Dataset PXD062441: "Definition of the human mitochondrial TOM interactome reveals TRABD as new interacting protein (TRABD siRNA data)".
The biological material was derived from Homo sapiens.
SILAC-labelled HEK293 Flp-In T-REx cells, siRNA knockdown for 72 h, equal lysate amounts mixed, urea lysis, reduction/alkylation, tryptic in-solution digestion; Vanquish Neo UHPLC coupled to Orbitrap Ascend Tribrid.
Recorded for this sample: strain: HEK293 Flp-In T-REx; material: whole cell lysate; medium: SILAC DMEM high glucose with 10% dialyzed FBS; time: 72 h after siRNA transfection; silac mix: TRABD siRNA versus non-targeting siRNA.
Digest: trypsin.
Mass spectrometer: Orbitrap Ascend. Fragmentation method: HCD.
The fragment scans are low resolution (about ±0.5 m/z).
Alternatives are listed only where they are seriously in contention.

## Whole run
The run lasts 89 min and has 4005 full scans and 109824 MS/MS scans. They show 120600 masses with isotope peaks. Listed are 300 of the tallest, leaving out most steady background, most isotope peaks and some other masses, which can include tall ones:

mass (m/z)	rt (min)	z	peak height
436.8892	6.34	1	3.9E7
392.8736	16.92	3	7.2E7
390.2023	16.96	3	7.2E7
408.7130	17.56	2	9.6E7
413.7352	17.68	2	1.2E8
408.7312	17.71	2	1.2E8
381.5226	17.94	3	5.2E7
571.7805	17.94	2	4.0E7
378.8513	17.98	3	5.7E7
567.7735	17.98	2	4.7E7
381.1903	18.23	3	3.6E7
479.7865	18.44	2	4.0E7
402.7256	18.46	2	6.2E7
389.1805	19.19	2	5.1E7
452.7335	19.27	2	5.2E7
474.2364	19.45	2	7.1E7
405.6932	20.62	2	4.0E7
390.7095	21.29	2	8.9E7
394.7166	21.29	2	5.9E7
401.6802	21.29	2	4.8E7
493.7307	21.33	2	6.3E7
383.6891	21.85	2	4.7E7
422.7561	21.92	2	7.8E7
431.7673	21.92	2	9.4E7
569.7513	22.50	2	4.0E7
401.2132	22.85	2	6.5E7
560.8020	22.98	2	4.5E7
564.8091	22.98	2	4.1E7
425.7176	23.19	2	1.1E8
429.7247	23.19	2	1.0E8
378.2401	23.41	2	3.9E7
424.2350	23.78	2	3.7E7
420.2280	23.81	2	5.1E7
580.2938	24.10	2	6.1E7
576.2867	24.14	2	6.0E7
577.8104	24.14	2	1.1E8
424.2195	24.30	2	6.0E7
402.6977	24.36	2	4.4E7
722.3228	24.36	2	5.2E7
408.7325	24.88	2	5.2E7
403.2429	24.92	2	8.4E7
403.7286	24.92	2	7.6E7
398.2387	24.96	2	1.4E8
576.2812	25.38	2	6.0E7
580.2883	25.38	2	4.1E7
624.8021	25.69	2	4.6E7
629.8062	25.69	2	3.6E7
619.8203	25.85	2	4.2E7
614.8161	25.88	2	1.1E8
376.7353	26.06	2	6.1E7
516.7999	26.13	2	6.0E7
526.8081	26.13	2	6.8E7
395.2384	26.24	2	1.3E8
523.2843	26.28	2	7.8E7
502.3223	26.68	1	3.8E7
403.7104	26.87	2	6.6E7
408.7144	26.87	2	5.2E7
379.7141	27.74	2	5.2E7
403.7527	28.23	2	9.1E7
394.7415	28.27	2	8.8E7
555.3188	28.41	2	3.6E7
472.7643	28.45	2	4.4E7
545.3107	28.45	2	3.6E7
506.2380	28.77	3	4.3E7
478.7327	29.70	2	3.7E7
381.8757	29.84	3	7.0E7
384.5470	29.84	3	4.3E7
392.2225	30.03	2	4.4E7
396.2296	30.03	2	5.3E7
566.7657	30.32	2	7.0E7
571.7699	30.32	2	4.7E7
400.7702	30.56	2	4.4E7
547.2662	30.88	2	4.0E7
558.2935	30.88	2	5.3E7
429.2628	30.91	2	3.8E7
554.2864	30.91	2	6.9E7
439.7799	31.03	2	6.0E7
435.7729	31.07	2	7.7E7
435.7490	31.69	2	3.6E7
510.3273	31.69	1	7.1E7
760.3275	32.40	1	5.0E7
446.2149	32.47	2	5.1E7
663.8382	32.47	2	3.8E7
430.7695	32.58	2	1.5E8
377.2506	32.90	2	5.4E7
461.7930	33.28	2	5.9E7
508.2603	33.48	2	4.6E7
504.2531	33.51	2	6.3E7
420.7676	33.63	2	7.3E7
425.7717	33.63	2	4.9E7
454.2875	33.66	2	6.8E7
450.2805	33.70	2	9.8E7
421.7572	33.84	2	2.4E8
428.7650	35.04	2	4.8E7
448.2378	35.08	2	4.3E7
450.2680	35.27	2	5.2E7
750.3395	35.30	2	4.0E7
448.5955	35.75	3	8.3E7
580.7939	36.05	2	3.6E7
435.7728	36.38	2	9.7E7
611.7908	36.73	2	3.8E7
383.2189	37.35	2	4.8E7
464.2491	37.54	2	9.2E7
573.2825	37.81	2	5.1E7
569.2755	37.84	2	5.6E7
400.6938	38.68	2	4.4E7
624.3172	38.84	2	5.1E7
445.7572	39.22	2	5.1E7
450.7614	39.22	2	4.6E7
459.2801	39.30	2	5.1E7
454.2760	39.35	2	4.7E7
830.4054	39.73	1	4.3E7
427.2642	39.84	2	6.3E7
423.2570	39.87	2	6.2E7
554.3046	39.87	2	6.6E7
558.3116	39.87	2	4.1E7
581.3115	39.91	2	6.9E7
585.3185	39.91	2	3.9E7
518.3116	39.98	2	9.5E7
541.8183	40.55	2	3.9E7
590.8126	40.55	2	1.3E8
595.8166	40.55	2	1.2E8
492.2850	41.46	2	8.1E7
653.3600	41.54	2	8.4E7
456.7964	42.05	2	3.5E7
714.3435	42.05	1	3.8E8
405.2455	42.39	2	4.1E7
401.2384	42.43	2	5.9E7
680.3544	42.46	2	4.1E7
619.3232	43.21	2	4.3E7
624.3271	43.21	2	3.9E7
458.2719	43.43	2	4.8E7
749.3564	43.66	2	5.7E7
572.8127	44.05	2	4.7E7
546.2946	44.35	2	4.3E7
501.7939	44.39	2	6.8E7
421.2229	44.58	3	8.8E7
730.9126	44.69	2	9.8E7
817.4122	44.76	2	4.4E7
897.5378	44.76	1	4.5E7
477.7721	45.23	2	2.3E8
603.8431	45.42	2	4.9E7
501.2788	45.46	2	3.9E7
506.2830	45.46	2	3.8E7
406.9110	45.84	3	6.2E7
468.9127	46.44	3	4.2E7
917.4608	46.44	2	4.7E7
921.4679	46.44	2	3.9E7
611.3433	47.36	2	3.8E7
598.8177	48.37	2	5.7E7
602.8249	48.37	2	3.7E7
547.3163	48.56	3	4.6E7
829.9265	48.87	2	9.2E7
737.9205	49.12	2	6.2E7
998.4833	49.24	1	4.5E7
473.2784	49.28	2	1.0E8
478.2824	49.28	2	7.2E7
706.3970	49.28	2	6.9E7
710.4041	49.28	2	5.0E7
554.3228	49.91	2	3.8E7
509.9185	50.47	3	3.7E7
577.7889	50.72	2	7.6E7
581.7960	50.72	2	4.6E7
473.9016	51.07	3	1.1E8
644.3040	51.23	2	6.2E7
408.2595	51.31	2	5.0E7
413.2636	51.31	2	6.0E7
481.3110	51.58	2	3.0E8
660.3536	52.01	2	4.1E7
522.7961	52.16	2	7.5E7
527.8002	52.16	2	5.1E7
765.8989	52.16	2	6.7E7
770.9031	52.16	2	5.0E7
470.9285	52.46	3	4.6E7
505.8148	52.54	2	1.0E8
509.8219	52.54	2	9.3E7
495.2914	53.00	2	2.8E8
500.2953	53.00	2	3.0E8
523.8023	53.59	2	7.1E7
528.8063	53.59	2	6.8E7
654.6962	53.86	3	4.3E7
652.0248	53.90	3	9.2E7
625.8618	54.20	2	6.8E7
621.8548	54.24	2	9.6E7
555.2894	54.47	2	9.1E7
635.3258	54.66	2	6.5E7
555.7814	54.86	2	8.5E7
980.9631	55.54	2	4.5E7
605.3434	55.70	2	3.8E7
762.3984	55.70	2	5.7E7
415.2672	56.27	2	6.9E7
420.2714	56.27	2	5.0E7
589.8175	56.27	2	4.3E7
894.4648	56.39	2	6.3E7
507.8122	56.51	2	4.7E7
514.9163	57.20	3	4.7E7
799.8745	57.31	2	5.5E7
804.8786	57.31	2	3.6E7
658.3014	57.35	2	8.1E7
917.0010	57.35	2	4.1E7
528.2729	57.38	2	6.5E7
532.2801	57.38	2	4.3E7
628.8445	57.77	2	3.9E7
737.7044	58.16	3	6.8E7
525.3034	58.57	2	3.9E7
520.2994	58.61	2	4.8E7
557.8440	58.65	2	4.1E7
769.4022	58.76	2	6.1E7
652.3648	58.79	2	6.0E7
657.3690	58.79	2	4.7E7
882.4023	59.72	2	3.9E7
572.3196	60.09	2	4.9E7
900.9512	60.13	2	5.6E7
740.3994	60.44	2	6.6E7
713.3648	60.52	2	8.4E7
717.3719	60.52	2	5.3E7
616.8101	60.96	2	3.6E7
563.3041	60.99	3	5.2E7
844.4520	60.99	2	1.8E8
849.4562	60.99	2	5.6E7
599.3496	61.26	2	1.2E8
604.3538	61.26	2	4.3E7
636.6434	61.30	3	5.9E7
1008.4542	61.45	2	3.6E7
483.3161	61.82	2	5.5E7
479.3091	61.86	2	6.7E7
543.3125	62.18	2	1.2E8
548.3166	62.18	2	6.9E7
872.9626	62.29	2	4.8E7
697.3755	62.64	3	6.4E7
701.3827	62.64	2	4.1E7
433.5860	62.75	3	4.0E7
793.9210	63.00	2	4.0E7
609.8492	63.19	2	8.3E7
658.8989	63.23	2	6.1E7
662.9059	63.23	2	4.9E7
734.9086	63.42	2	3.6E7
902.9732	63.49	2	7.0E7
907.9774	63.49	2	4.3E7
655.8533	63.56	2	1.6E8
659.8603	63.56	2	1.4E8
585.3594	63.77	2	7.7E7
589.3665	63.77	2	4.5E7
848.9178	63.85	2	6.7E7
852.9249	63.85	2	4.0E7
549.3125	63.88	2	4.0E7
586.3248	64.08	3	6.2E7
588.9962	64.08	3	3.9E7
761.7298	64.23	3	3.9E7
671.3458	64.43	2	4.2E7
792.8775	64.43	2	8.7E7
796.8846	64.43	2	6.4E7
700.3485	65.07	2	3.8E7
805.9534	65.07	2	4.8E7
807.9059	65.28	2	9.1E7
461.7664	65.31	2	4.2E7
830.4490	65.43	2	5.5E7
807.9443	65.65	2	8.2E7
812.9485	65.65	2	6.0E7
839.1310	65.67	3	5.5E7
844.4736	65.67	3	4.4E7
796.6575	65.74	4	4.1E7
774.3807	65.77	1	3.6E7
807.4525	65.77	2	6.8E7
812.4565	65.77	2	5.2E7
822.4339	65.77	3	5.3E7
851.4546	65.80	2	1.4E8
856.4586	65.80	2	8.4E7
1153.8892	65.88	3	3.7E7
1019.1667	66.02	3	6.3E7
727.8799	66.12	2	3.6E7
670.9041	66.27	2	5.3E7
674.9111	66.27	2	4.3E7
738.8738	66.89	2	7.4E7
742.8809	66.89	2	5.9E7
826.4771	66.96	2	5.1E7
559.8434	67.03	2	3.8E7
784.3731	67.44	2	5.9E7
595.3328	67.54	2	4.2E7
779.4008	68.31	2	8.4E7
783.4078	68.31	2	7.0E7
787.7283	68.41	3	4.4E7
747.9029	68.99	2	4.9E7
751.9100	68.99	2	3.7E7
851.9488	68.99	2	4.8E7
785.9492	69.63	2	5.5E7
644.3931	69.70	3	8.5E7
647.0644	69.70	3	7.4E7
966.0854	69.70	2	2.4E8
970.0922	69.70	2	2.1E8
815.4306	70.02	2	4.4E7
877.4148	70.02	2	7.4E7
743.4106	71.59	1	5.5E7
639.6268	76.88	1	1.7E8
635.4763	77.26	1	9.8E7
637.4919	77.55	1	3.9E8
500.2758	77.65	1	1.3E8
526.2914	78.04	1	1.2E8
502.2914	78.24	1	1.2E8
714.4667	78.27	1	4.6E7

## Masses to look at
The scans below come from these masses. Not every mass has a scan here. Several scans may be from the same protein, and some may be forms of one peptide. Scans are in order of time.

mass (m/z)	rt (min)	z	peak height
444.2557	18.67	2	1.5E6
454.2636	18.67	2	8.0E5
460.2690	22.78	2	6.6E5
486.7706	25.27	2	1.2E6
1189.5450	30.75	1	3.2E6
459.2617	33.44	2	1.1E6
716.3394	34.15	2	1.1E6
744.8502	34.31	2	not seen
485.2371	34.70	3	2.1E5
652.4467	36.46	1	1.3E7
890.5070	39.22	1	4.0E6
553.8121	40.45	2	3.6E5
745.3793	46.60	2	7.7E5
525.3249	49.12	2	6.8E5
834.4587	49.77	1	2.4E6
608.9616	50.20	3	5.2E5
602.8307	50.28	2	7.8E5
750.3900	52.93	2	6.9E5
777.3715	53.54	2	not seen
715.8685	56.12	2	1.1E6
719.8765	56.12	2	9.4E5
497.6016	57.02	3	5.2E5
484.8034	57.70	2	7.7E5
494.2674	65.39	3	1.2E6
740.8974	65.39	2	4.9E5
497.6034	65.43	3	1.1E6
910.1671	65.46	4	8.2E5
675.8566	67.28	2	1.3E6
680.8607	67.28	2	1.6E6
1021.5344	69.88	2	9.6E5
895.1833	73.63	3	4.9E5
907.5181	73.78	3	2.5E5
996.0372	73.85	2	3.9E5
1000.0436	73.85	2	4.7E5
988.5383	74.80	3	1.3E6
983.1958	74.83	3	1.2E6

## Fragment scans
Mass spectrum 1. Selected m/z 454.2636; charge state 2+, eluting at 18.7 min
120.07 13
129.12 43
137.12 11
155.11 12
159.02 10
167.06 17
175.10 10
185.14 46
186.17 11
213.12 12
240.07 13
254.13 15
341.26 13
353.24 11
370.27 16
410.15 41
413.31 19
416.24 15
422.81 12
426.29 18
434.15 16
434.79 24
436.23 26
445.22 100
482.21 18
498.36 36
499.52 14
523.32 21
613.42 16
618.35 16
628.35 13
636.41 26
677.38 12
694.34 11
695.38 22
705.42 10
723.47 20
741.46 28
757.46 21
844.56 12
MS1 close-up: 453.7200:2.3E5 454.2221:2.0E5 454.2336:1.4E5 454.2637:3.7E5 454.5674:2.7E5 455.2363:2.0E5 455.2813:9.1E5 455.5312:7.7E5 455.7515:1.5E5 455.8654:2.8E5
Candidate: R[Label:13C(6)15N(4)]QDLLSR[Label:13C(6)15N(4)]
Confidence in the match: high, 99%
From: Epiplakin (EPPK1, P58107)
Peak labels: 167.06: y1-H2O, 185.14: y1, 410.15: b3, 445.22: p-H2O 2+, 498.36: y4, 499.52: y4 iso1, 523.32: b4, 613.42: y5, 618.35: b5-H2O, 636.41: b5, 705.42: b6-H2O, 723.47: b6, 741.46: y6

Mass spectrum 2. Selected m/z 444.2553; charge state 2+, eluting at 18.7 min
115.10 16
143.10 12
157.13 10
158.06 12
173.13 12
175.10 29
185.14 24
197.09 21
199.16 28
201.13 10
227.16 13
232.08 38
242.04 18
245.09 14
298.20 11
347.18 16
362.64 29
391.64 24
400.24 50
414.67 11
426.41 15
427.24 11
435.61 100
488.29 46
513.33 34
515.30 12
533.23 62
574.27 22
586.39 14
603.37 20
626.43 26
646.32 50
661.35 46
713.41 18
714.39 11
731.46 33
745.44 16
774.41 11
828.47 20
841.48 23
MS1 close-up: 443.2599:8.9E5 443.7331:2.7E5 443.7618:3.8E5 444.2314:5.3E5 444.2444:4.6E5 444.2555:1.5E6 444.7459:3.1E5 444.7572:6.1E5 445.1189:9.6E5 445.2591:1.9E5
Candidate: RQDLLSR
Confidence in the match: high, 99%
From: Epiplakin (EPPK1, P58107)
Peak labels: 157.13: y1-H2O, 175.10: y1, 245.09: y2-NH3 or y4 2+, 400.24: b3, 435.61: p-H2O 2+, 488.29: y4, 513.33: b4, 586.39: y5-NH3, 603.37: y5, 626.43: b5, 713.41: b6, 731.46: y6

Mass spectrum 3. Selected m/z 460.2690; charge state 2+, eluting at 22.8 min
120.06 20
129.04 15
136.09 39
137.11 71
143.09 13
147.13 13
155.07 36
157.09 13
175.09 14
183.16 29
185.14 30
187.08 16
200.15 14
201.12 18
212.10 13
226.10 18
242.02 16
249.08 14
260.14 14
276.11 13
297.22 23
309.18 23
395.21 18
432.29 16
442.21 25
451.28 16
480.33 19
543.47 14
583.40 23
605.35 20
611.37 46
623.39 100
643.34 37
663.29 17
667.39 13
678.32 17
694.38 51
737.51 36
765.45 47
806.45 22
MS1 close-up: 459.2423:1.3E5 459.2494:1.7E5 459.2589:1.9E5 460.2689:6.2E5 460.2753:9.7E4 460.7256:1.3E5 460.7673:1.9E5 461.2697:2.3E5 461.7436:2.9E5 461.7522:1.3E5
Candidate: R[Label:13C(6)15N(4)]LDLDAAK[Label:13C(6)15N(2)]
Confidence in the match: high, 99%
From: Endophilin-B1 (SH3GLB1, Q9Y371)
Peak labels: 137.11: y1-H2O, 155.07: y1, 226.10: y2, 297.22: y3, 395.21: b3, 451.28: p-H2O 2+, 480.33: a4, 605.35: b5-H2O, 623.39: b5, 694.38: b6, 765.45: b7

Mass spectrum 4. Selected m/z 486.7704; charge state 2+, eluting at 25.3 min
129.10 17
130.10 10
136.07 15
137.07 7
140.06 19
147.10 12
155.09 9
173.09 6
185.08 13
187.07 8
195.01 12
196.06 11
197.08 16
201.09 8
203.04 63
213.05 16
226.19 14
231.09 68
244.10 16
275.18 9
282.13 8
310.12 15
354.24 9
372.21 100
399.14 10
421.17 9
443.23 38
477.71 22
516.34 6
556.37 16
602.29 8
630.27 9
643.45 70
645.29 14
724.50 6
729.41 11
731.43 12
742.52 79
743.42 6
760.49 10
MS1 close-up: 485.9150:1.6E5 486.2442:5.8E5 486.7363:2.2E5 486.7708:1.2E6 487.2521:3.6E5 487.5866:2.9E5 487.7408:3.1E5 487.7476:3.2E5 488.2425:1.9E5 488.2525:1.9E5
Candidate: ETAPTTPKK
Confidence in the match: fairly high, 90%
Other possibilities: ETPATTPKK (very low, 5%)
Two adjacent residues could be the other way round.
From: Proteoglycan 4 (PRG4, Q92954)
Peak labels, assuming the first: 129.10: y1-H2O, 147.10: y1, 203.04: a2, 213.05: b2-H2O, 231.09: b2, 275.18: y2, 354.24: y3-H2O, 372.21: y3, 399.14: b4, 477.71: p-H2O 2+, 556.37: y5-H2O, 724.50: y7-H2O, 742.52: y7, 743.42: y7 iso1

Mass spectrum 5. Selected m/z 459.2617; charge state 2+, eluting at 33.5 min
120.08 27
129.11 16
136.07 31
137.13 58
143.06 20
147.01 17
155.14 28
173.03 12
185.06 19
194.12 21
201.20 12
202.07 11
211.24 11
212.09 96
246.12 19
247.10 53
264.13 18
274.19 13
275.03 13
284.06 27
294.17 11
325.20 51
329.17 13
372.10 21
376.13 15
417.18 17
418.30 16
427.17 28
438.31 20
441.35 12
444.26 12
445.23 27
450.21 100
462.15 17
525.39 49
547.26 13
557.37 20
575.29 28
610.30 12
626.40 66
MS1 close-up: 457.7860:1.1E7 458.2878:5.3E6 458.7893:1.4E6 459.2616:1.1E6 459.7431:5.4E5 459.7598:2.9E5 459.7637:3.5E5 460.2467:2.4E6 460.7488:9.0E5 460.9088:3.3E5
Candidate: QYTSLLGK[Label:13C(6)15N(2)]
Confidence in the match: high, 99%
From: Diablo IAP-binding mitochondrial protein (DIABLO, Q9NR28)
Peak labels: 136.07: Imm-Y, 137.13: y1-H2O, 155.14: y1, 194.12: y2-H2O, 212.09: y2, 264.13: a2, 274.19: b2-H2O, 275.03: b2-NH3, 325.20: y3, 376.13: b3-NH3, 438.31: y4, 450.21: p-H2O 2+, 462.15: b4-H2O, 525.39: y5, 575.29: b5-H2O, 626.40: y6

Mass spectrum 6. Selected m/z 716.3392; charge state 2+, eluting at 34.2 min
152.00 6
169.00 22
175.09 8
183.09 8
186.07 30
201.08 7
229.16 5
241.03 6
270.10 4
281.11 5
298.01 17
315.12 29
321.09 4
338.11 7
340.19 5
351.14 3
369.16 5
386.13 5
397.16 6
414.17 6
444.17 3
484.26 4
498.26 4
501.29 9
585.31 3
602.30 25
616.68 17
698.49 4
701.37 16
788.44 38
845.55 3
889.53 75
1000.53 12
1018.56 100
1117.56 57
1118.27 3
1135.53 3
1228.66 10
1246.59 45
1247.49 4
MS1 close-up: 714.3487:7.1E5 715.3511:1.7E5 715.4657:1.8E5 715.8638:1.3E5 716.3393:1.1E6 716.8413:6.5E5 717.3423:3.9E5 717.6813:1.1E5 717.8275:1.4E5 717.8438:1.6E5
Candidate: GQEVETSVTYYR
Confidence in the match: high, 99%
From: Cytochrome b5 type B (CYB5B, O43169)
Peak labels: 169.00: b2-NH3, 175.09: y1, 186.07: b2, 298.01: b3-NH3, 315.12: b3, 321.09: y2-NH3, 338.11: y2, 386.13: a4, 397.16: b4-NH3, 414.17: b4, 484.26: y3-NH3, 501.29: y3, 585.31: y4-NH3, 602.30: y4, 701.37: y5, 788.44: y6, 889.53: y7, 1000.53: y8-H2O, 1018.56: y8, 1117.56: y9, 1228.66: y10-H2O, 1246.59: y10, 1247.49: y10 iso1

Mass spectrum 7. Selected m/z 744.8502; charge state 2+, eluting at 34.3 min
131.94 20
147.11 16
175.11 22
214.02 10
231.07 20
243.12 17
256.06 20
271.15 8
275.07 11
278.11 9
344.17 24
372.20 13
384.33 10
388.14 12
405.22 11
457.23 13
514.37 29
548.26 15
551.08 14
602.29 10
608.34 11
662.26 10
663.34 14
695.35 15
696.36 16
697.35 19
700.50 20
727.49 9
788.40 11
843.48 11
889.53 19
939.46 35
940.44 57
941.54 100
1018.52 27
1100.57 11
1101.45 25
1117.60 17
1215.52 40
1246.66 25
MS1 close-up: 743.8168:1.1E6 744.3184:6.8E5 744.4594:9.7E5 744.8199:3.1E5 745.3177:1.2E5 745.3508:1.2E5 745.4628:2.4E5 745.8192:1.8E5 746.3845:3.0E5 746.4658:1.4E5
Against scan 6, this peptide measures about 57.02 Da heavier. The peaks in common include scan 6's y1, y4, y7, y8, y9 and y10. Shifted by that mass: that scan's b2 to 243.12, b3 to 372.20.
Candidate: [Carbamidomethyl]-GQEVETSVTYYR
Confidence in the match: medium, 65%
From: Cytochrome b5 type B (CYB5B, O43169), if the peptide is right
Peak labels: 175.11: y1, 243.12: b2, 344.17: a3, 372.20: b3, 602.29: y4, 788.40: y6 or b7, 889.53: y7, 1018.52: y8, 1100.57: y9-NH3, 1117.60: y9, 1246.66: y10

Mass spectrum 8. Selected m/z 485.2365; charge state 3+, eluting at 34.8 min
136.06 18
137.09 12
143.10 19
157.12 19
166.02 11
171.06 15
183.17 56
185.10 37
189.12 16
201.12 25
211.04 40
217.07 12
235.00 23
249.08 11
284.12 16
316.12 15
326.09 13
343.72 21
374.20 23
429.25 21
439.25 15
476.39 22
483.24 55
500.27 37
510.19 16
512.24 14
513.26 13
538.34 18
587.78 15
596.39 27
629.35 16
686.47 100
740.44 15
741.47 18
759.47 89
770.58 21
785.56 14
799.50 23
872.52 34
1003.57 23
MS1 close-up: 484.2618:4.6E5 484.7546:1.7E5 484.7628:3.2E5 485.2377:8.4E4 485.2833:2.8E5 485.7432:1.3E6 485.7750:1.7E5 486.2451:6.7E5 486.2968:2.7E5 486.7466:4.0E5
Candidate: SEPHSLSSEALMR[Label:13C(6)15N(4)]
Confidence in the match: high, 99%
From: Diablo IAP-binding mitochondrial protein (DIABLO, Q9NR28)
Peak labels: 185.10: y1, 189.12: a2, 217.07: b2, 316.12: y2, 326.09: b6 2+, 429.25: y3, 483.24: y4-NH3, 500.27: y4, 510.19: a5, 538.34: b5, 629.35: y5, 1003.57: y9

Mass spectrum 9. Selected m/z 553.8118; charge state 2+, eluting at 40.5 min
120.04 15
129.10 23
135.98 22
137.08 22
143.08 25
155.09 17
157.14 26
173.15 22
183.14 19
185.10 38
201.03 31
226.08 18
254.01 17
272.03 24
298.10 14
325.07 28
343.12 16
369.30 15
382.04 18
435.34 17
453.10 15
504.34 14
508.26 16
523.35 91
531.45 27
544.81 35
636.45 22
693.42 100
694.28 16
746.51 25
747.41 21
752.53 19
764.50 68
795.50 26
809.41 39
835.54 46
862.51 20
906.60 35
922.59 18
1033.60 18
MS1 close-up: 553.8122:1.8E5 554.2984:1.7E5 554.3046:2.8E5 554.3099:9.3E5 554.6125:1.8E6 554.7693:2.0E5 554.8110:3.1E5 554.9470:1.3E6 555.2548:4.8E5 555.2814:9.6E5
Candidate: EAAAAGLPGLAR[Label:13C(6)15N(4)]
Confidence in the match: high, 99%
From: Carboxypeptidase D (CPD, O75976)
Peak labels: 173.15: a2, 183.14: b2-H2O, 185.10: y1, 201.03: b2, 272.03: b3, 343.12: b4, 369.30: y3, 523.35: y5, 544.81: p-H2O 2+, 636.45: y6, 693.42: y7, 694.28: y7 iso1, 746.51: y8-H2O, 764.50: y8, 835.54: y9, 906.60: y10, 922.59: b11

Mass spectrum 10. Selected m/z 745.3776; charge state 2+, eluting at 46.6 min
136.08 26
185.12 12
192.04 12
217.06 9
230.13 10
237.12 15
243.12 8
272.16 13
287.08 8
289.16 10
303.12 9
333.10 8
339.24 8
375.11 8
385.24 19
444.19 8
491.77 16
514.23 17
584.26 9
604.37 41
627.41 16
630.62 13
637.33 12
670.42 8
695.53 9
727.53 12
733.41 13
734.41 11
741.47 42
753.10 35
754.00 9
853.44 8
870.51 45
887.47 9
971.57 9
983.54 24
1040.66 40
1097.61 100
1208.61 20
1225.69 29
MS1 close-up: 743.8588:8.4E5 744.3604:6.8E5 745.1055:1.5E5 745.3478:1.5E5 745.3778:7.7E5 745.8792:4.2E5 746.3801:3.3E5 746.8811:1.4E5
Candidate: YTQGGLENLELSR[Label:13C(6)15N(4)]
Confidence in the match: high, 99%
From: ER membrane protein complex subunit 2 (EMC2, Q15006)
Peak labels: 185.12: y1, 237.12: a2, 272.16: y2, 375.11: b3-H2O, 385.24: y3, 514.23: y4, 604.37: y11-H2O 2+, 627.41: y5, 741.47: y6, 853.44: y7-NH3, 870.51: y7, 983.54: y8, 1040.66: y9, 1097.61: y10, 1208.61: y11-NH3, 1225.69: y11

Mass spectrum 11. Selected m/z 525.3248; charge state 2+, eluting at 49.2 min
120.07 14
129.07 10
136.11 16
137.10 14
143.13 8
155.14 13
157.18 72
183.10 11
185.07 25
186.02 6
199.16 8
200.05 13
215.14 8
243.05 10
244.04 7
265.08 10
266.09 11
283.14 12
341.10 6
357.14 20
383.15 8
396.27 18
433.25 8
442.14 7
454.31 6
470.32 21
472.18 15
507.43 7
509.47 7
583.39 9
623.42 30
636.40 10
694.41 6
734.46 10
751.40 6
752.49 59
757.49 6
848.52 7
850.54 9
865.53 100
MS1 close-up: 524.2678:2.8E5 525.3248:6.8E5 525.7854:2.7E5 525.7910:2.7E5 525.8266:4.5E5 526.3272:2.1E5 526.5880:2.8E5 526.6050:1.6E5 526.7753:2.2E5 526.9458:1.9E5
Candidate: AIIENLIQK[Label:13C(6)15N(2)]
Confidence in the match: high, 99%
From: Carboxypeptidase D (CPD, O75976)
Peak labels: 155.14: y1, 157.18: a2, 185.07: b2, 266.09: y2-NH3, 283.14: y2, 396.27: y3, 433.25: y7 2+, 509.47: y4, 623.42: y5, 636.40: b6-H2O, 734.46: y6-H2O, 752.49: y6, 848.52: y7-NH3, 865.53: y7

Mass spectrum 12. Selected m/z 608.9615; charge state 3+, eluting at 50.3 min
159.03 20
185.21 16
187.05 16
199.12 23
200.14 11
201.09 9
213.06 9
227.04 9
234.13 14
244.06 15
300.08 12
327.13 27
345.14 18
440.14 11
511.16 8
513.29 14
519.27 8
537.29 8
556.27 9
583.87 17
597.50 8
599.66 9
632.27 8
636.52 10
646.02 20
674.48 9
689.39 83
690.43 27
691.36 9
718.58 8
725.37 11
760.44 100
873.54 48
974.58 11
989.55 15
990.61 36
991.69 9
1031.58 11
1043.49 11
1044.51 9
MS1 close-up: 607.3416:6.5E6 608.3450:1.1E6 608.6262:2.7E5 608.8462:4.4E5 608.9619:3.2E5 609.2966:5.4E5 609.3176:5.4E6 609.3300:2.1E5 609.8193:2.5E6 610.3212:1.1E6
Candidate: NFGTDPEVTDLVHNTR[Label:13C(6)15N(4)]
Confidence in the match: low, 50%
From: Carboxypeptidase D (CPD, O75976), if the peptide is right
Peak labels: 185.21: y1, 234.13: a2, 244.06: b2-H2O, 519.27: y4-H2O, 537.29: y4, 597.50: y10 2+, 632.27: b6, 646.02: y11 2+

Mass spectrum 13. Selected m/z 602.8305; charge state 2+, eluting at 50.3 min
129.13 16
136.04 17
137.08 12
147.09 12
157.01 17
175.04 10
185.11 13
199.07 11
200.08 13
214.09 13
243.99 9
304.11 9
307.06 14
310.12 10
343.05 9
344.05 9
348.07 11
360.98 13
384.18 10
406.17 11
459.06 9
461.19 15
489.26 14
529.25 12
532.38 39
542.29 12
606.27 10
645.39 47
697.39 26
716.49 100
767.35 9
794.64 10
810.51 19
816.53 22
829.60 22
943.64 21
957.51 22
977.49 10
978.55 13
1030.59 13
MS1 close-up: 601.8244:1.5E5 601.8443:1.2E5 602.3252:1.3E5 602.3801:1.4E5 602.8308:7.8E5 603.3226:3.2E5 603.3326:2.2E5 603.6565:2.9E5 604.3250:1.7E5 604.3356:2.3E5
Candidate: SSSNLALALYR[Label:13C(6)15N(4)]
Confidence in the match: high, 99%
From: Carboxypeptidase D (CPD, O75976)
Peak labels: 136.04: Imm-Y, 147.09: a2, 157.01: b2-H2O, 175.04: b2, 185.11: y1, 348.07: y2 or a4, 489.26: b5, 532.38: y4, 542.29: b6-H2O, 645.39: y5, 716.49: y6, 829.60: y7, 943.64: y8, 1030.59: y9

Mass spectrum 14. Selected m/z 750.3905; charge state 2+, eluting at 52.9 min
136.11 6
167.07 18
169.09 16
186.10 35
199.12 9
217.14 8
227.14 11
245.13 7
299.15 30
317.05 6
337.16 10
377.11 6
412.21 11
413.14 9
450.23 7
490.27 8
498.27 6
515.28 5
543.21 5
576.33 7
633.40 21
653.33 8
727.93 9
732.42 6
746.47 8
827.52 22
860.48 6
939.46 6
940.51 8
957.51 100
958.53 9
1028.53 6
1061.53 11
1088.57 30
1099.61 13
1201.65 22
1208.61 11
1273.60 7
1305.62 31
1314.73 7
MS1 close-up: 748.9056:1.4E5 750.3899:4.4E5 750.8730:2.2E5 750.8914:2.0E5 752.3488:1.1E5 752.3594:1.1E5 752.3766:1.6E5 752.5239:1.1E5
Candidate: GQILMPNIGYGSNK[Label:13C(6)15N(2)]
Confidence in the match: high, 99%
From: Large ribosomal subunit protein eL32 (RPL32, P62910)
Peak labels: 136.11: Imm-Y, 169.09: b2-NH3, 186.10: b2, 299.15: b3, 412.21: b4, 515.28: a5, 543.21: b5, 576.33: y5, 633.40: y6, 746.47: y7, 860.48: y8, 939.46: y9-H2O, 940.51: y9-NH3, 957.51: y9, 958.53: y9 iso1, 1088.57: y10, 1201.65: y11, 1314.73: y12

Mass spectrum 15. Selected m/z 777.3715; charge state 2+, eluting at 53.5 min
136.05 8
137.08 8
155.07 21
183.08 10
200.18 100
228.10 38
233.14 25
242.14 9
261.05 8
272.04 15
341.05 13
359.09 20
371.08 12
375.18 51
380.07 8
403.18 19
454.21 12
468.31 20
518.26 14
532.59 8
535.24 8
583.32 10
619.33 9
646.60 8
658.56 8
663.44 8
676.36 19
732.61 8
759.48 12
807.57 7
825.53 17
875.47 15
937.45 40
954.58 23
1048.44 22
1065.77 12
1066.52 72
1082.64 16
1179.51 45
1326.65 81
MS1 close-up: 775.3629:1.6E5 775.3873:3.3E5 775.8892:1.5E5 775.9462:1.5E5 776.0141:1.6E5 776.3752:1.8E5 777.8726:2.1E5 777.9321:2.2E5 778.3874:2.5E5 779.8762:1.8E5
Candidate: NIFIEC[Carbamidomethyl]TGTDFTK[Label:13C(6)15N(2)]
Confidence in the match: high, 99%
From: Phenylalanine--tRNA ligase beta subunit (FARSB, Q9NSD9)
Peak labels: 155.07: y1, 200.18: a2, 228.10: b2, 375.18: b3, 380.07: y7-H2O 2+, 403.18: y3, 518.26: y4, 619.33: y5, 676.36: y6, 759.48: b6-H2O or y7-H2O, 937.45: y8, 1048.44: y9-H2O, 1066.52: y9, 1179.51: y10, 1326.65: y11

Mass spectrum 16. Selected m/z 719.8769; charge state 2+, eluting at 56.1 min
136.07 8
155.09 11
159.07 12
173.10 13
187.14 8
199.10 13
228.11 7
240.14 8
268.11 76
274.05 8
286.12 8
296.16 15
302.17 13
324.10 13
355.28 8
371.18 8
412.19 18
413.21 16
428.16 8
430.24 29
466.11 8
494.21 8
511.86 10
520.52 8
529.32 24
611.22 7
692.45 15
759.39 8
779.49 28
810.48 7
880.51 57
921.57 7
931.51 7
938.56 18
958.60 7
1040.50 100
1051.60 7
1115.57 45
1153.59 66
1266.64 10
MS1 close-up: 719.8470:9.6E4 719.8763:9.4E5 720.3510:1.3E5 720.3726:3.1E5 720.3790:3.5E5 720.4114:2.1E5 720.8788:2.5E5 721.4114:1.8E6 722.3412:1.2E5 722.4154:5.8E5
Candidate: ATILC[Carbamidomethyl]TSYVQFK[Label:13C(6)15N(2)]
Confidence in the match: high, 99%
From: Replication protein A 14 kDa subunit (RPA3, P35244)
Peak labels: 136.07: Imm-Y, 155.09: y1 or b2-H2O, 173.10: b2, 268.11: b3-H2O, 286.12: b3, 302.17: y2, 371.18: a4, 412.19: y3-H2O, 430.24: y3, 511.86: y8-H2O 2+, 529.32: y4, 692.45: y5, 779.49: y6, 880.51: y7, 1040.50: y8, 1153.59: y9, 1266.64: y10

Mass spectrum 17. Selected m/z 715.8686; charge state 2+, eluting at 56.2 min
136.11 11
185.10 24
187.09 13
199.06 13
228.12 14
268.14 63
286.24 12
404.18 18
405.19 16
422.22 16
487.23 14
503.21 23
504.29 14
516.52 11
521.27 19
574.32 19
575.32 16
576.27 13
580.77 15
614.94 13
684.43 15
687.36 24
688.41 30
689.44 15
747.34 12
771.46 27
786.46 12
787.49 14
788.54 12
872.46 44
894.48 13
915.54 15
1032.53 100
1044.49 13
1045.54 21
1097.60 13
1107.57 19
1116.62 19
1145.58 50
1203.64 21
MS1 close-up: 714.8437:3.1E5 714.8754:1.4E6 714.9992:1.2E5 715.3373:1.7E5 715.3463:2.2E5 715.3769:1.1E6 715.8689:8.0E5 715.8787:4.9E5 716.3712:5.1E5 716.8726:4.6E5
Against scan 16, this peptide measures about 8.02 Da lighter. Recurring here: that scan's b3. Shifted by that mass: scan 16's y3 to 422.22, y4 to 521.27, y5 to 684.43, y6 to 771.46, y7 to 872.46.
Candidate: ATILC[Carbamidomethyl]TSYVQFK
Confidence in the match: high, 99%
From: Replication protein A 14 kDa subunit (RPA3, P35244)
Peak labels: 136.11: Imm-Y, 268.14: b3-H2O, 286.24: b3, 404.18: y3-H2O, 422.22: y3, 521.27: y4, 684.43: y5, 747.34: b7, 771.46: y6, 872.46: y7, 1032.53: y8, 1145.58: y9

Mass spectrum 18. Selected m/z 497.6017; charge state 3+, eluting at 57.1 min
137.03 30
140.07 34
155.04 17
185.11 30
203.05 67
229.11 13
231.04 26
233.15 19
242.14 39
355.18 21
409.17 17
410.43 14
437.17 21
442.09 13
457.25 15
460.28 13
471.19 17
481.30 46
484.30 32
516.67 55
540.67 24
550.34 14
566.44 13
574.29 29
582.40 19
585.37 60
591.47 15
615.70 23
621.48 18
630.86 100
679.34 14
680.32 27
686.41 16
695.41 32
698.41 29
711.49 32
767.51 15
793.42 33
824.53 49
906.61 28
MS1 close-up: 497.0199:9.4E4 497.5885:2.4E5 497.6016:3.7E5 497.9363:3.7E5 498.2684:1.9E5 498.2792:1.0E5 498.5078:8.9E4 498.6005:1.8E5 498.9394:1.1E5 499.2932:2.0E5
Candidate: TELDAHLENLLSK[Label:13C(6)15N(2)]
Confidence in the match: high, 99%
From: Endophilin-B1 (SH3GLB1, Q9Y371)
Peak labels: 137.03: y1-H2O, 155.04: y1, 203.05: a2, 231.04: b2, 242.14: y2, 355.18: y3, 481.30: y8 2+, 516.67: y9 2+, 574.29: y10 2+, 582.40: y5, 630.86: y11 2+, 686.41: y12-H2O 2+, 695.41: y12 2+, 711.49: y6, 824.53: y7

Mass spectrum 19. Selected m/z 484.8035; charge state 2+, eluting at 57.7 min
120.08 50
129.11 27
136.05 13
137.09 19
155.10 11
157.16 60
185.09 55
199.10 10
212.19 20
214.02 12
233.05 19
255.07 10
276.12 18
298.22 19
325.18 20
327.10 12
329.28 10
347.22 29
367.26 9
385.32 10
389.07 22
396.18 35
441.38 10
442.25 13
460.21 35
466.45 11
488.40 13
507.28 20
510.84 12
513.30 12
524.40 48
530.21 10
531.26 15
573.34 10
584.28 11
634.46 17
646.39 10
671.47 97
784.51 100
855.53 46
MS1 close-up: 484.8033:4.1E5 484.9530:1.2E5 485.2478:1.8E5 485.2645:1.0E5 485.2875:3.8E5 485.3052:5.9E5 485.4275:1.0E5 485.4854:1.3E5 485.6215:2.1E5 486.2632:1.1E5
Candidate: LALFQAIGK[Label:13C(6)15N(2)]
Confidence in the match: high, 99%
From: Epiplakin (EPPK1, P58107)
Peak labels: 120.08: Imm-F, 137.09: y1-H2O, 155.10: y1, 157.16: a2, 185.09: b2, 212.19: y2, 298.22: b3, 325.18: y3, 396.18: y4, 507.28: y5-NH3, 524.40: y5, 573.34: b5, 671.47: y6, 784.51: y7, 855.53: y8

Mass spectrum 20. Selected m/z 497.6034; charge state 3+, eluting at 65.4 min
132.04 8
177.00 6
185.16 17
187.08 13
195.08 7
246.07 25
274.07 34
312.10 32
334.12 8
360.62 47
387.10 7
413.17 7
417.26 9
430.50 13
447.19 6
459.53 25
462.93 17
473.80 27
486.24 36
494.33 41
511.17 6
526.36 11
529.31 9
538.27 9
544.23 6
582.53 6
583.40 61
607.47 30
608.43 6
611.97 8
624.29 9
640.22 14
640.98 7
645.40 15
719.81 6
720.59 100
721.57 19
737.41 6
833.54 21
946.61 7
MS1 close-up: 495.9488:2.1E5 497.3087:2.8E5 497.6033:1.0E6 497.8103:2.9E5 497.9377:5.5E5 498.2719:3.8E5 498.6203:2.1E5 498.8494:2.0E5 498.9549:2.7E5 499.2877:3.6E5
Candidate: NPGFEIIHGLLDR[Label:13C(6)15N(4)]
Confidence in the match: high, 99%
From: Phenylalanine--tRNA ligase beta subunit (FARSB, Q9NSD9)
Peak labels: 185.16: y1, 195.08: b2-NH3, 360.62: y6 2+, 413.17: y3, 417.26: y7 2+, 473.80: y8 2+, 526.36: y4, 529.31: y9-H2O 2+, 538.27: y9 2+, 583.40: y5, 611.97: y10 2+, 720.59: y6, 721.57: y6 iso1, 833.54: y7, 946.61: y8

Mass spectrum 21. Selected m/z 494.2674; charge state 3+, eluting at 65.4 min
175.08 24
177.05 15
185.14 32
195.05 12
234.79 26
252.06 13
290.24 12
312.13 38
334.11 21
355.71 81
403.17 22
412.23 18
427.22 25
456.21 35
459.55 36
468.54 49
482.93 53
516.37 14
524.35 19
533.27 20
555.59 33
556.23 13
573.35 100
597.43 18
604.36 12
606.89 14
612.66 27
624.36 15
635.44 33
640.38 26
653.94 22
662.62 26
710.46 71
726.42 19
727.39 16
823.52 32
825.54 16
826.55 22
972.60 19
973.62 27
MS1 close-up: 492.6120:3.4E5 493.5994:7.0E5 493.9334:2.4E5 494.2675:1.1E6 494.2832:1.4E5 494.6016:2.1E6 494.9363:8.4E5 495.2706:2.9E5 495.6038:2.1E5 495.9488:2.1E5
Relative to scan 20, the neutral mass is about 10.01 Da lighter. Shifted by that mass: that scan's y1 to 175.08, y3 to 403.17, y4 to 516.37, y5 to 573.35, y6 to 710.46.
Candidate: NPGFEIIHGLLDR
Confidence in the match: high, 99%
From: Phenylalanine--tRNA ligase beta subunit (FARSB, Q9NSD9)
Peak labels: 175.08: y1, 195.05: b2-NH3, 252.06: b3-NH3, 290.24: y2, 355.71: y6 2+, 403.17: y3, 412.23: y7 2+, 468.54: y8 2+, 516.37: y4, 524.35: y9-H2O 2+, 533.27: y9 2+, 556.23: y5-NH3, 573.35: y5, 606.89: y10 2+, 635.44: y11 2+, 640.38: b6-H2O, 653.94: b12 2+, 710.46: y6, 823.52: y7

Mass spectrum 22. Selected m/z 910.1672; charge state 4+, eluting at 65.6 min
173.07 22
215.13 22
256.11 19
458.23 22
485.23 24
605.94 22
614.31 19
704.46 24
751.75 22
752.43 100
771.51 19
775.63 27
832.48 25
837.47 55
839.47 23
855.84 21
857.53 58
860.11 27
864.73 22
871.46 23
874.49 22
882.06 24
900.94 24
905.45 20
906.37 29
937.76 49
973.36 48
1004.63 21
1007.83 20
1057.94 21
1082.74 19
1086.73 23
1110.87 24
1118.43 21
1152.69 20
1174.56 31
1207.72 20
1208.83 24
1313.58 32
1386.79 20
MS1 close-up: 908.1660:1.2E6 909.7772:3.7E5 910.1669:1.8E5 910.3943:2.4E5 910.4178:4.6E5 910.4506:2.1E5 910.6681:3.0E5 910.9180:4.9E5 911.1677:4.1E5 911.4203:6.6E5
Candidate: FLNEHPGGEEVLLEQAGVDASESFEDVGHSSDAR[Label:13C(6)15N(4)]
Confidence in the match: low, 60%
From: Cytochrome b5 type B (CYB5B, O43169), if the peptide is right
Peak labels: 256.11: y2, 458.23: y4, 860.11: y16 2+, 937.76: y18 2+, 973.36: y19 2+, 1152.69: b22-H2O 2+

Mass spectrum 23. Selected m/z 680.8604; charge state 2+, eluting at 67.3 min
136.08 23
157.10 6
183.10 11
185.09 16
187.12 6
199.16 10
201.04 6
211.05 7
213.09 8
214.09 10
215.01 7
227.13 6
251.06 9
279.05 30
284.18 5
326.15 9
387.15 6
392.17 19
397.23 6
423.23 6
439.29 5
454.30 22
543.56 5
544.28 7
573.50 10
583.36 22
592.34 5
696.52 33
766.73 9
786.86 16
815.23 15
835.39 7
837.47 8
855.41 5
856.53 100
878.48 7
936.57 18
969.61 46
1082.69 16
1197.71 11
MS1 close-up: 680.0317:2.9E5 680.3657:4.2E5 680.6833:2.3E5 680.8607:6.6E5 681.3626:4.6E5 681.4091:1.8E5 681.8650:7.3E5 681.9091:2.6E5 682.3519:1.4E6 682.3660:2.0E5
Candidate: YDLLC[Carbamidomethyl]LEGLVR[Label:13C(6)15N(4)]
Confidence in the match: high, 99%
From: Phenylalanine--tRNA ligase beta subunit (FARSB, Q9NSD9)
Peak labels: 185.09: y1, 251.06: a2, 279.05: b2, 284.18: y2, 392.17: b3, 397.23: y3, 454.30: y4, 583.36: y5, 696.52: y6, 856.53: y7, 936.57: a8, 969.61: y8, 1082.69: y9, 1197.71: y10

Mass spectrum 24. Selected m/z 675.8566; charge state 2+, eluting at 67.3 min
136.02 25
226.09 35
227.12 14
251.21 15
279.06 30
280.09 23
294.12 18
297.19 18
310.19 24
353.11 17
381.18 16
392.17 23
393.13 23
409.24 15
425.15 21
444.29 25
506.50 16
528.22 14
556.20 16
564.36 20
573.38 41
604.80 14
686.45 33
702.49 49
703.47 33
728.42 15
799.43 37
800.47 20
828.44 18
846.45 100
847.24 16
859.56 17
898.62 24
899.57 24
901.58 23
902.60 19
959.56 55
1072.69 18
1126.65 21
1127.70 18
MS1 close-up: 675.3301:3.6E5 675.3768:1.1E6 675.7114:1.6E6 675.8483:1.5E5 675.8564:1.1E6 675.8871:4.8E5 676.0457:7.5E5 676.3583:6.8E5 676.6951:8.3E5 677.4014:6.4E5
Relative to scan 23, the neutral mass is about 10.01 Da lighter. Shared peaks include that scan's b2 and b3. Moved by the same mass: that scan's y4 to 444.29, y5 to 573.38, y6 to 686.45, y7 to 846.45, y8 to 959.56.
Candidate: YDLLC[Carbamidomethyl]LEGLVR
Confidence in the match: high, 99%
From: Phenylalanine--tRNA ligase beta subunit (FARSB, Q9NSD9)
Peak labels: 251.21: a2, 279.06: b2, 392.17: b3, 444.29: y4, 573.38: y5, 686.45: y6, 828.44: y7-H2O, 846.45: y7, 959.56: y8, 1072.69: y9

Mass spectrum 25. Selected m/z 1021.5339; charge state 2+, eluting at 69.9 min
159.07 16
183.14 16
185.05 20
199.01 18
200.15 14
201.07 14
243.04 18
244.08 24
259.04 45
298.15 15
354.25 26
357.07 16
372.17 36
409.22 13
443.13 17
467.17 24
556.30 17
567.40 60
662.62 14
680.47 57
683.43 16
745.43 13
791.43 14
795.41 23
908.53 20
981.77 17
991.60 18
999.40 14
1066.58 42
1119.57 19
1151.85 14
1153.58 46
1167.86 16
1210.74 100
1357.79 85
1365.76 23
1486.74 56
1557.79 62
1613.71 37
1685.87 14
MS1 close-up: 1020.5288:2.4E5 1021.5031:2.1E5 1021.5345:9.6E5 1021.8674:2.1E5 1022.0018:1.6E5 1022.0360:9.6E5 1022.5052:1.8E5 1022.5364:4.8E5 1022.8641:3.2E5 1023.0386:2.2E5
Candidate: EELLAEFGSGTLDLPALTR[Label:13C(6)15N(4)]
Confidence in the match: high, 99%
From: Epiplakin (EPPK1, P58107)
Peak labels: 185.05: y1, 259.04: b2, 354.25: b3-H2O, 372.17: b3, 467.17: b4-H2O, 556.30: b5, 567.40: y5, 680.47: y6, 795.41: y7, 908.53: y8, 991.60: y9-H2O, 1066.58: y10, 1153.58: y11, 1210.74: y12, 1357.79: y13, 1486.74: y14, 1557.79: y15

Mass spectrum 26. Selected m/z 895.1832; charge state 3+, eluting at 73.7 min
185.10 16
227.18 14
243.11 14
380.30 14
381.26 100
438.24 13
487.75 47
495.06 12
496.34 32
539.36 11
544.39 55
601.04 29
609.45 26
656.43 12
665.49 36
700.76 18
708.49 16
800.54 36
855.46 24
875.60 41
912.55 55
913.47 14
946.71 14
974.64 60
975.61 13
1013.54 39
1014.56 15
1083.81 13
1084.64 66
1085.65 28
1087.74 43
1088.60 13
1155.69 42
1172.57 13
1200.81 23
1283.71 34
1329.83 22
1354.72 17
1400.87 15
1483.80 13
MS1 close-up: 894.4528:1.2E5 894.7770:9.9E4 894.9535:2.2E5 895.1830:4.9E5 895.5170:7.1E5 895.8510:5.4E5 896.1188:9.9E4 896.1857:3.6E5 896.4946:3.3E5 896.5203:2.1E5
Candidate: GVLR[Label:13C(6)15N(4)]PGTALVLLEAQAATGFVIDPVR[Label:13C(6)15N(4)]
Confidence in the match: high, 99%
From: Epiplakin (EPPK1, P58107)
Peak labels: 185.10: y1, 381.26: y3, 438.24: b9 2+, 487.75: b10 2+, 496.34: y4, 544.39: b11 2+, 601.04: b12 2+, 609.45: y5, 656.43: b13-H2O 2+, 665.49: b13 2+, 700.76: b14 2+, 708.49: y6, 800.54: b16 2+, 855.46: y7 or y16 2+, 875.60: b9, 912.55: y8, 913.47: y8 iso1, 946.71: a10, 974.64: b10, 975.61: b10 iso1, 1013.54: y9, 1014.56: y9 iso1, 1084.64: y10, 1085.65: y10 iso1, 1087.74: b11, 1088.60: b11 iso1, 1155.69: y11, 1200.81: b12, 1283.71: y12, 1329.83: b13, 1354.72: y13, 1400.87: b14, 1483.80: y14

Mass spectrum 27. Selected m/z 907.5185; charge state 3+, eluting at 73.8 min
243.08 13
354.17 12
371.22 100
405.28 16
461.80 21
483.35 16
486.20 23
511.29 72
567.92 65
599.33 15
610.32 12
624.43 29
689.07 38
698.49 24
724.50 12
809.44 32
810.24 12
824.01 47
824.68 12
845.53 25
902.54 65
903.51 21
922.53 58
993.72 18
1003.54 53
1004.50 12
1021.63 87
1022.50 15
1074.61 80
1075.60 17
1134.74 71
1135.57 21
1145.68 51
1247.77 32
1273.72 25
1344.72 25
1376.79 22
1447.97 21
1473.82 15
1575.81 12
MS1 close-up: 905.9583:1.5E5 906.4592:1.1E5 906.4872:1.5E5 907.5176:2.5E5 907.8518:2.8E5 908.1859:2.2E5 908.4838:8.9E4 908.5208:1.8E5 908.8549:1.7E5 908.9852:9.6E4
Candidate: [Carbamidomethyl]-GVLRPGTALVLLEAQAATGFVIDPVR
Confidence in the match: low, 45%
From: Epiplakin (EPPK1, P58107), if the peptide is right
Peak labels: 354.17: y3-NH3, 371.22: y3, 405.28: b8 2+, 461.80: b9 2+, 483.35: b4, 486.20: y4, 511.29: b10 2+, 567.92: b11 2+, 599.33: y5, 624.43: b12 2+, 689.07: b13 2+, 698.49: y6, 724.50: b14 2+, 809.44: b8, 824.01: b16 2+, 845.53: y7, 902.54: y8, 903.51: y8 iso1, 922.53: b9, 993.72: a10, 1003.54: y9, 1004.50: y9 iso1, 1021.63: b10, 1022.50: b10 iso1, 1074.61: y10, 1075.60: y10 iso1, 1134.74: b11, 1135.57: b11 iso1, 1145.68: y11, 1247.77: b12, 1273.72: y12, 1344.72: y13, 1376.79: b13, 1447.97: b14, 1473.82: y14, 1575.81: b15

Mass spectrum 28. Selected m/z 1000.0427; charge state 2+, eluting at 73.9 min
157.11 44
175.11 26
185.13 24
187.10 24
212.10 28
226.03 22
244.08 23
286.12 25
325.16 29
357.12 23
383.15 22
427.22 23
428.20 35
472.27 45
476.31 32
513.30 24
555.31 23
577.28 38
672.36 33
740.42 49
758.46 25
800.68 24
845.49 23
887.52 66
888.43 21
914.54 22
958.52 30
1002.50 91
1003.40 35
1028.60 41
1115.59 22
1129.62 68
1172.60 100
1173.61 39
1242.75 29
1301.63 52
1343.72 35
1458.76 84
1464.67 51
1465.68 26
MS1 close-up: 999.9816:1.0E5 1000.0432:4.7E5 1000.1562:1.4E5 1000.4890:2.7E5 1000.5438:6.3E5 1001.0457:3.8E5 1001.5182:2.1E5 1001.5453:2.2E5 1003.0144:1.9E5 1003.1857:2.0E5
Candidate: AIENIDTLTNLESLFLGK[Label:13C(6)15N(2)]
Confidence in the match: high, 99%
From: Protein phosphatase 1 regulatory subunit 7 (PPP1R7, Q15435)
Peak labels: 157.11: a2, 185.13: b2, 212.10: y2, 286.12: a3, 325.16: y3, 428.20: b4, 472.27: y4, 513.30: a5, 672.36: y6, 914.54: y8, 1028.60: y9, 1129.62: y10, 1242.75: y11, 1343.72: y12, 1458.76: y13

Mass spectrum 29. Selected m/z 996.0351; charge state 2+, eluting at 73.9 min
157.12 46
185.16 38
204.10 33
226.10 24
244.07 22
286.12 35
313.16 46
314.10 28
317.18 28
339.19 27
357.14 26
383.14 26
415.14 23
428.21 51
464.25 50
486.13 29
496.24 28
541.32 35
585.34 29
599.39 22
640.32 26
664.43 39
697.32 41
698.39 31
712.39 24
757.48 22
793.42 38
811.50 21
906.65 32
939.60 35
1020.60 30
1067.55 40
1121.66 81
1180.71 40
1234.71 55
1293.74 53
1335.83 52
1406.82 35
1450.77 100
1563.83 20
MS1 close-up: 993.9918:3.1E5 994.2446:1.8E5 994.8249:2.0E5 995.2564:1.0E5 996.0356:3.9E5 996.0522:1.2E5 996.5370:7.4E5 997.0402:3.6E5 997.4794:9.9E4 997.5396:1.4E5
Compared with scan 28, the neutral mass is about 8.02 Da lighter. Recurring here: scan 28's b2 and b4. Shifted by that mass: scan 28's y2 to 204.10, y3 to 317.18, y4 to 464.25, y6 to 664.43, y8 to 906.65.
Candidate: AIENIDTLTNLESLFLGK
Confidence in the match: high, 99%
From: Protein phosphatase 1 regulatory subunit 7 (PPP1R7, Q15435)
Peak labels: 157.12: a2, 185.16: b2, 204.10: y2, 286.12: a3, 317.18: y3, 428.21: b4, 464.25: y4, 541.32: b5, 664.43: y6, 757.48: b7, 793.42: y7, 906.65: y8, 1020.60: y9, 1067.55: b10-H2O, 1121.66: y10, 1180.71: b11-H2O, 1234.71: y11, 1335.83: y12, 1450.77: y13, 1563.83: y14

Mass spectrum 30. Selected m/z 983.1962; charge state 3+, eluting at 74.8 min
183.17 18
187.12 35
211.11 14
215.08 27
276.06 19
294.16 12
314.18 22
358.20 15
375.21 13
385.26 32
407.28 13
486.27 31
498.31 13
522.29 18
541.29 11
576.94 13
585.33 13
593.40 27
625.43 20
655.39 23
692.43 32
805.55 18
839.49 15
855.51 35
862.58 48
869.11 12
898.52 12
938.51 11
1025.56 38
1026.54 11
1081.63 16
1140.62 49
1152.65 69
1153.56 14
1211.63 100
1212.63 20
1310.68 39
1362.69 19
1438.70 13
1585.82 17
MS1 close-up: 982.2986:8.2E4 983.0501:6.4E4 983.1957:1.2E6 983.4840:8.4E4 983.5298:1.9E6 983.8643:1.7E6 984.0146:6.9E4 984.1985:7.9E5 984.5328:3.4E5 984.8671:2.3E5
Candidate: TIVAINKDPEAPIFQVADYGIVADLFK
Confidence in the match: high, 99%
From: Electron transfer flavoprotein subunit alpha, mitochondrial (ETFA, P13804)
Peak labels: 187.12: a2, 215.08: b2, 294.16: y2, 314.18: b3, 385.26: b4, 407.28: y3, 498.31: b5, 522.29: y4, 541.29: b10 2+, 576.94: b11 2+, 593.40: y5, 625.43: b12 2+, 692.43: y6, 805.55: y7, 855.51: b8, 862.58: y8, 869.11: b16 2+, 898.52: y16 2+, 1025.56: y9, 1026.54: y9 iso1, 1081.63: b10, 1140.62: y10, 1152.65: b11, 1153.56: b11 iso1, 1211.63: y11, 1212.63: y11 iso1, 1310.68: y12, 1362.69: b13, 1438.70: y13, 1585.82: y14

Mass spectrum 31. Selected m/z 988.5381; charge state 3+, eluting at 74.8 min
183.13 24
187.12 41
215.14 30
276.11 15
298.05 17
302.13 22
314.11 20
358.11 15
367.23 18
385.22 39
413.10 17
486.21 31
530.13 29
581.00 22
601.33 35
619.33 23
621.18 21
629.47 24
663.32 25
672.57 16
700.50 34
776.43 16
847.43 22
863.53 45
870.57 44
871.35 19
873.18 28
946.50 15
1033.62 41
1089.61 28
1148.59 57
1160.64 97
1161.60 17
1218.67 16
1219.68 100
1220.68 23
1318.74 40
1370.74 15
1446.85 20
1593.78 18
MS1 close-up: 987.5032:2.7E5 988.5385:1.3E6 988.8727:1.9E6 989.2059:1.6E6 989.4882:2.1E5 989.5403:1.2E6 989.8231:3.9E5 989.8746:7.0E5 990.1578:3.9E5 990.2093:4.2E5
Compared with scan 30, the neutral mass is about 16.03 Da heavier. The peaks in common include scan 30's b2, b3 and b4.
Candidate: TIVAINK[Label:13C(6)15N(2)]DPEAPIFQVADYGIVADLFK[Label:13C(6)15N(2)]
Confidence in the match: high, 99%
From: Electron transfer flavoprotein subunit alpha, mitochondrial (ETFA, P13804)
Peak labels: 187.12: a2, 215.14: b2, 302.13: y2, 314.11: b3, 367.23: b4-H2O, 385.22: b4, 581.00: b11 2+, 601.33: y5, 629.47: b12 2+, 700.50: y6, 863.53: b8, 870.57: y8, 873.18: b16 2+, 1033.62: y9, 1089.61: b10, 1148.59: y10, 1160.64: b11, 1161.60: b11 iso1, 1219.68: y11, 1220.68: y11 iso1, 1318.74: y12, 1370.74: b13, 1446.85: y13, 1593.78: y14

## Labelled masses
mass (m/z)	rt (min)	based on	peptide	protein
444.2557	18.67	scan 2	RQDLLSR	EPPK1
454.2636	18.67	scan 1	R[Label:13C(6)15N(4)]QDLLSR[Label:13C(6)15N(4)]	EPPK1
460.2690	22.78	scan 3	R[Label:13C(6)15N(4)]LDLDAAK[Label:13C(6)15N(2)]	SH3GLB1
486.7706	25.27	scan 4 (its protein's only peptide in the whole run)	ETAPTTPKK	PRG4 (rests on one peptide)
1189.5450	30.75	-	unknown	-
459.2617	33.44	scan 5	QYTSLLGK[Label:13C(6)15N(2)]	DIABLO
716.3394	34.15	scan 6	GQEVETSVTYYR	CYB5B
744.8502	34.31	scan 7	[Carbamidomethyl]-GQEVETSVTYYR (uncertain)	CYB5B, if the peptide is right
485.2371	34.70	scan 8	SEPHSLSSEALMR[Label:13C(6)15N(4)]	DIABLO
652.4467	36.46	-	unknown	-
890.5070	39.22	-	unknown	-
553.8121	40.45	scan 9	EAAAAGLPGLAR[Label:13C(6)15N(4)]	CPD
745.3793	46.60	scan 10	YTQGGLENLELSR[Label:13C(6)15N(4)]	EMC2
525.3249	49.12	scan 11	AIIENLIQK[Label:13C(6)15N(2)]	CPD
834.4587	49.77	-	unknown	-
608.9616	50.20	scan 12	NFGTDPEVTDLVHNTR[Label:13C(6)15N(4)] (only a guess)	CPD, if the peptide is right
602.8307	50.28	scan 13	SSSNLALALYR[Label:13C(6)15N(4)]	CPD
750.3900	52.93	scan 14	GQILMPNIGYGSNK[Label:13C(6)15N(2)]	RPL32
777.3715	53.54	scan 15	NIFIEC[Carbamidomethyl]TGTDFTK[Label:13C(6)15N(2)]	FARSB
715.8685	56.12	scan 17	ATILC[Carbamidomethyl]TSYVQFK	RPA3
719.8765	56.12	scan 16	ATILC[Carbamidomethyl]TSYVQFK[Label:13C(6)15N(2)]	RPA3
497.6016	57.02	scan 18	TELDAHLENLLSK[Label:13C(6)15N(2)]	SH3GLB1
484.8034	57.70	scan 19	LALFQAIGK[Label:13C(6)15N(2)]	EPPK1
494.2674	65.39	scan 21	NPGFEIIHGLLDR	FARSB
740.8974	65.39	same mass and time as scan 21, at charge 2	NPGFEIIHGLLDR	FARSB
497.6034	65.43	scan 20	NPGFEIIHGLLDR[Label:13C(6)15N(4)]	FARSB
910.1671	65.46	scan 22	FLNEHPGGEEVLLEQAGVDASESFEDVGHSSDAR[Label:13C(6)15N(4)] (uncertain)	CYB5B, if the peptide is right
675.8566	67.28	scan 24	YDLLC[Carbamidomethyl]LEGLVR	FARSB
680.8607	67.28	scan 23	YDLLC[Carbamidomethyl]LEGLVR[Label:13C(6)15N(4)]	FARSB
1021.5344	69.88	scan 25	EELLAEFGSGTLDLPALTR[Label:13C(6)15N(4)]	EPPK1
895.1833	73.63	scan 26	GVLR[Label:13C(6)15N(4)]PGTALVLLEAQAATGFVIDPVR[Label:13C(6)15N(4)]	EPPK1
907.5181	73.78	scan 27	[Carbamidomethyl]-GVLRPGTALVLLEAQAATGFVIDPVR (only a guess)	EPPK1, if the peptide is right
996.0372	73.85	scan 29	AIENIDTLTNLESLFLGK	PPP1R7
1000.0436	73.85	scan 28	AIENIDTLTNLESLFLGK[Label:13C(6)15N(2)]	PPP1R7
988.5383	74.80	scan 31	TIVAINK[Label:13C(6)15N(2)]DPEAPIFQVADYGIVADLFK[Label:13C(6)15N(2)]	ETFA
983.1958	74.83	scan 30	TIVAINKDPEAPIFQVADYGIVADLFK	ETFA

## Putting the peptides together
- Scans 1, 2, 19, 25 and 26: 4 peptides of Epiplakin (EPPK1, P58107). These scans cover residues 131-139, 2252-2277, 2468-2474 and 2551-2569 of its 5088 residues. Scan 27 may belong here too.
- Scans 3 and 18: 2 peptides of Endophilin-B1 (SH3GLB1, Q9Y371). These scans cover residues 36-48 and 169-176 of its 365 residues.
- Scans 5 and 8: 2 peptides of Diablo IAP-binding mitochondrial protein (DIABLO, Q9NR28). These scans cover residues 63-75 and 116-123 of its 239 residues.
- Scans 9, 11 and 13: 3 peptides of Carboxypeptidase D (CPD, O75976). These scans cover residues 70-81, 922-932 and 1078-1086 of its 1380 residues. Scan 12 may belong here too.
- Scans 15, 20, 21, 23 and 24: 3 peptides of Phenylalanine--tRNA ligase beta subunit (FARSB, Q9NSD9). These scans cover residues 72-82, 250-262 and 505-517 of its 589 residues.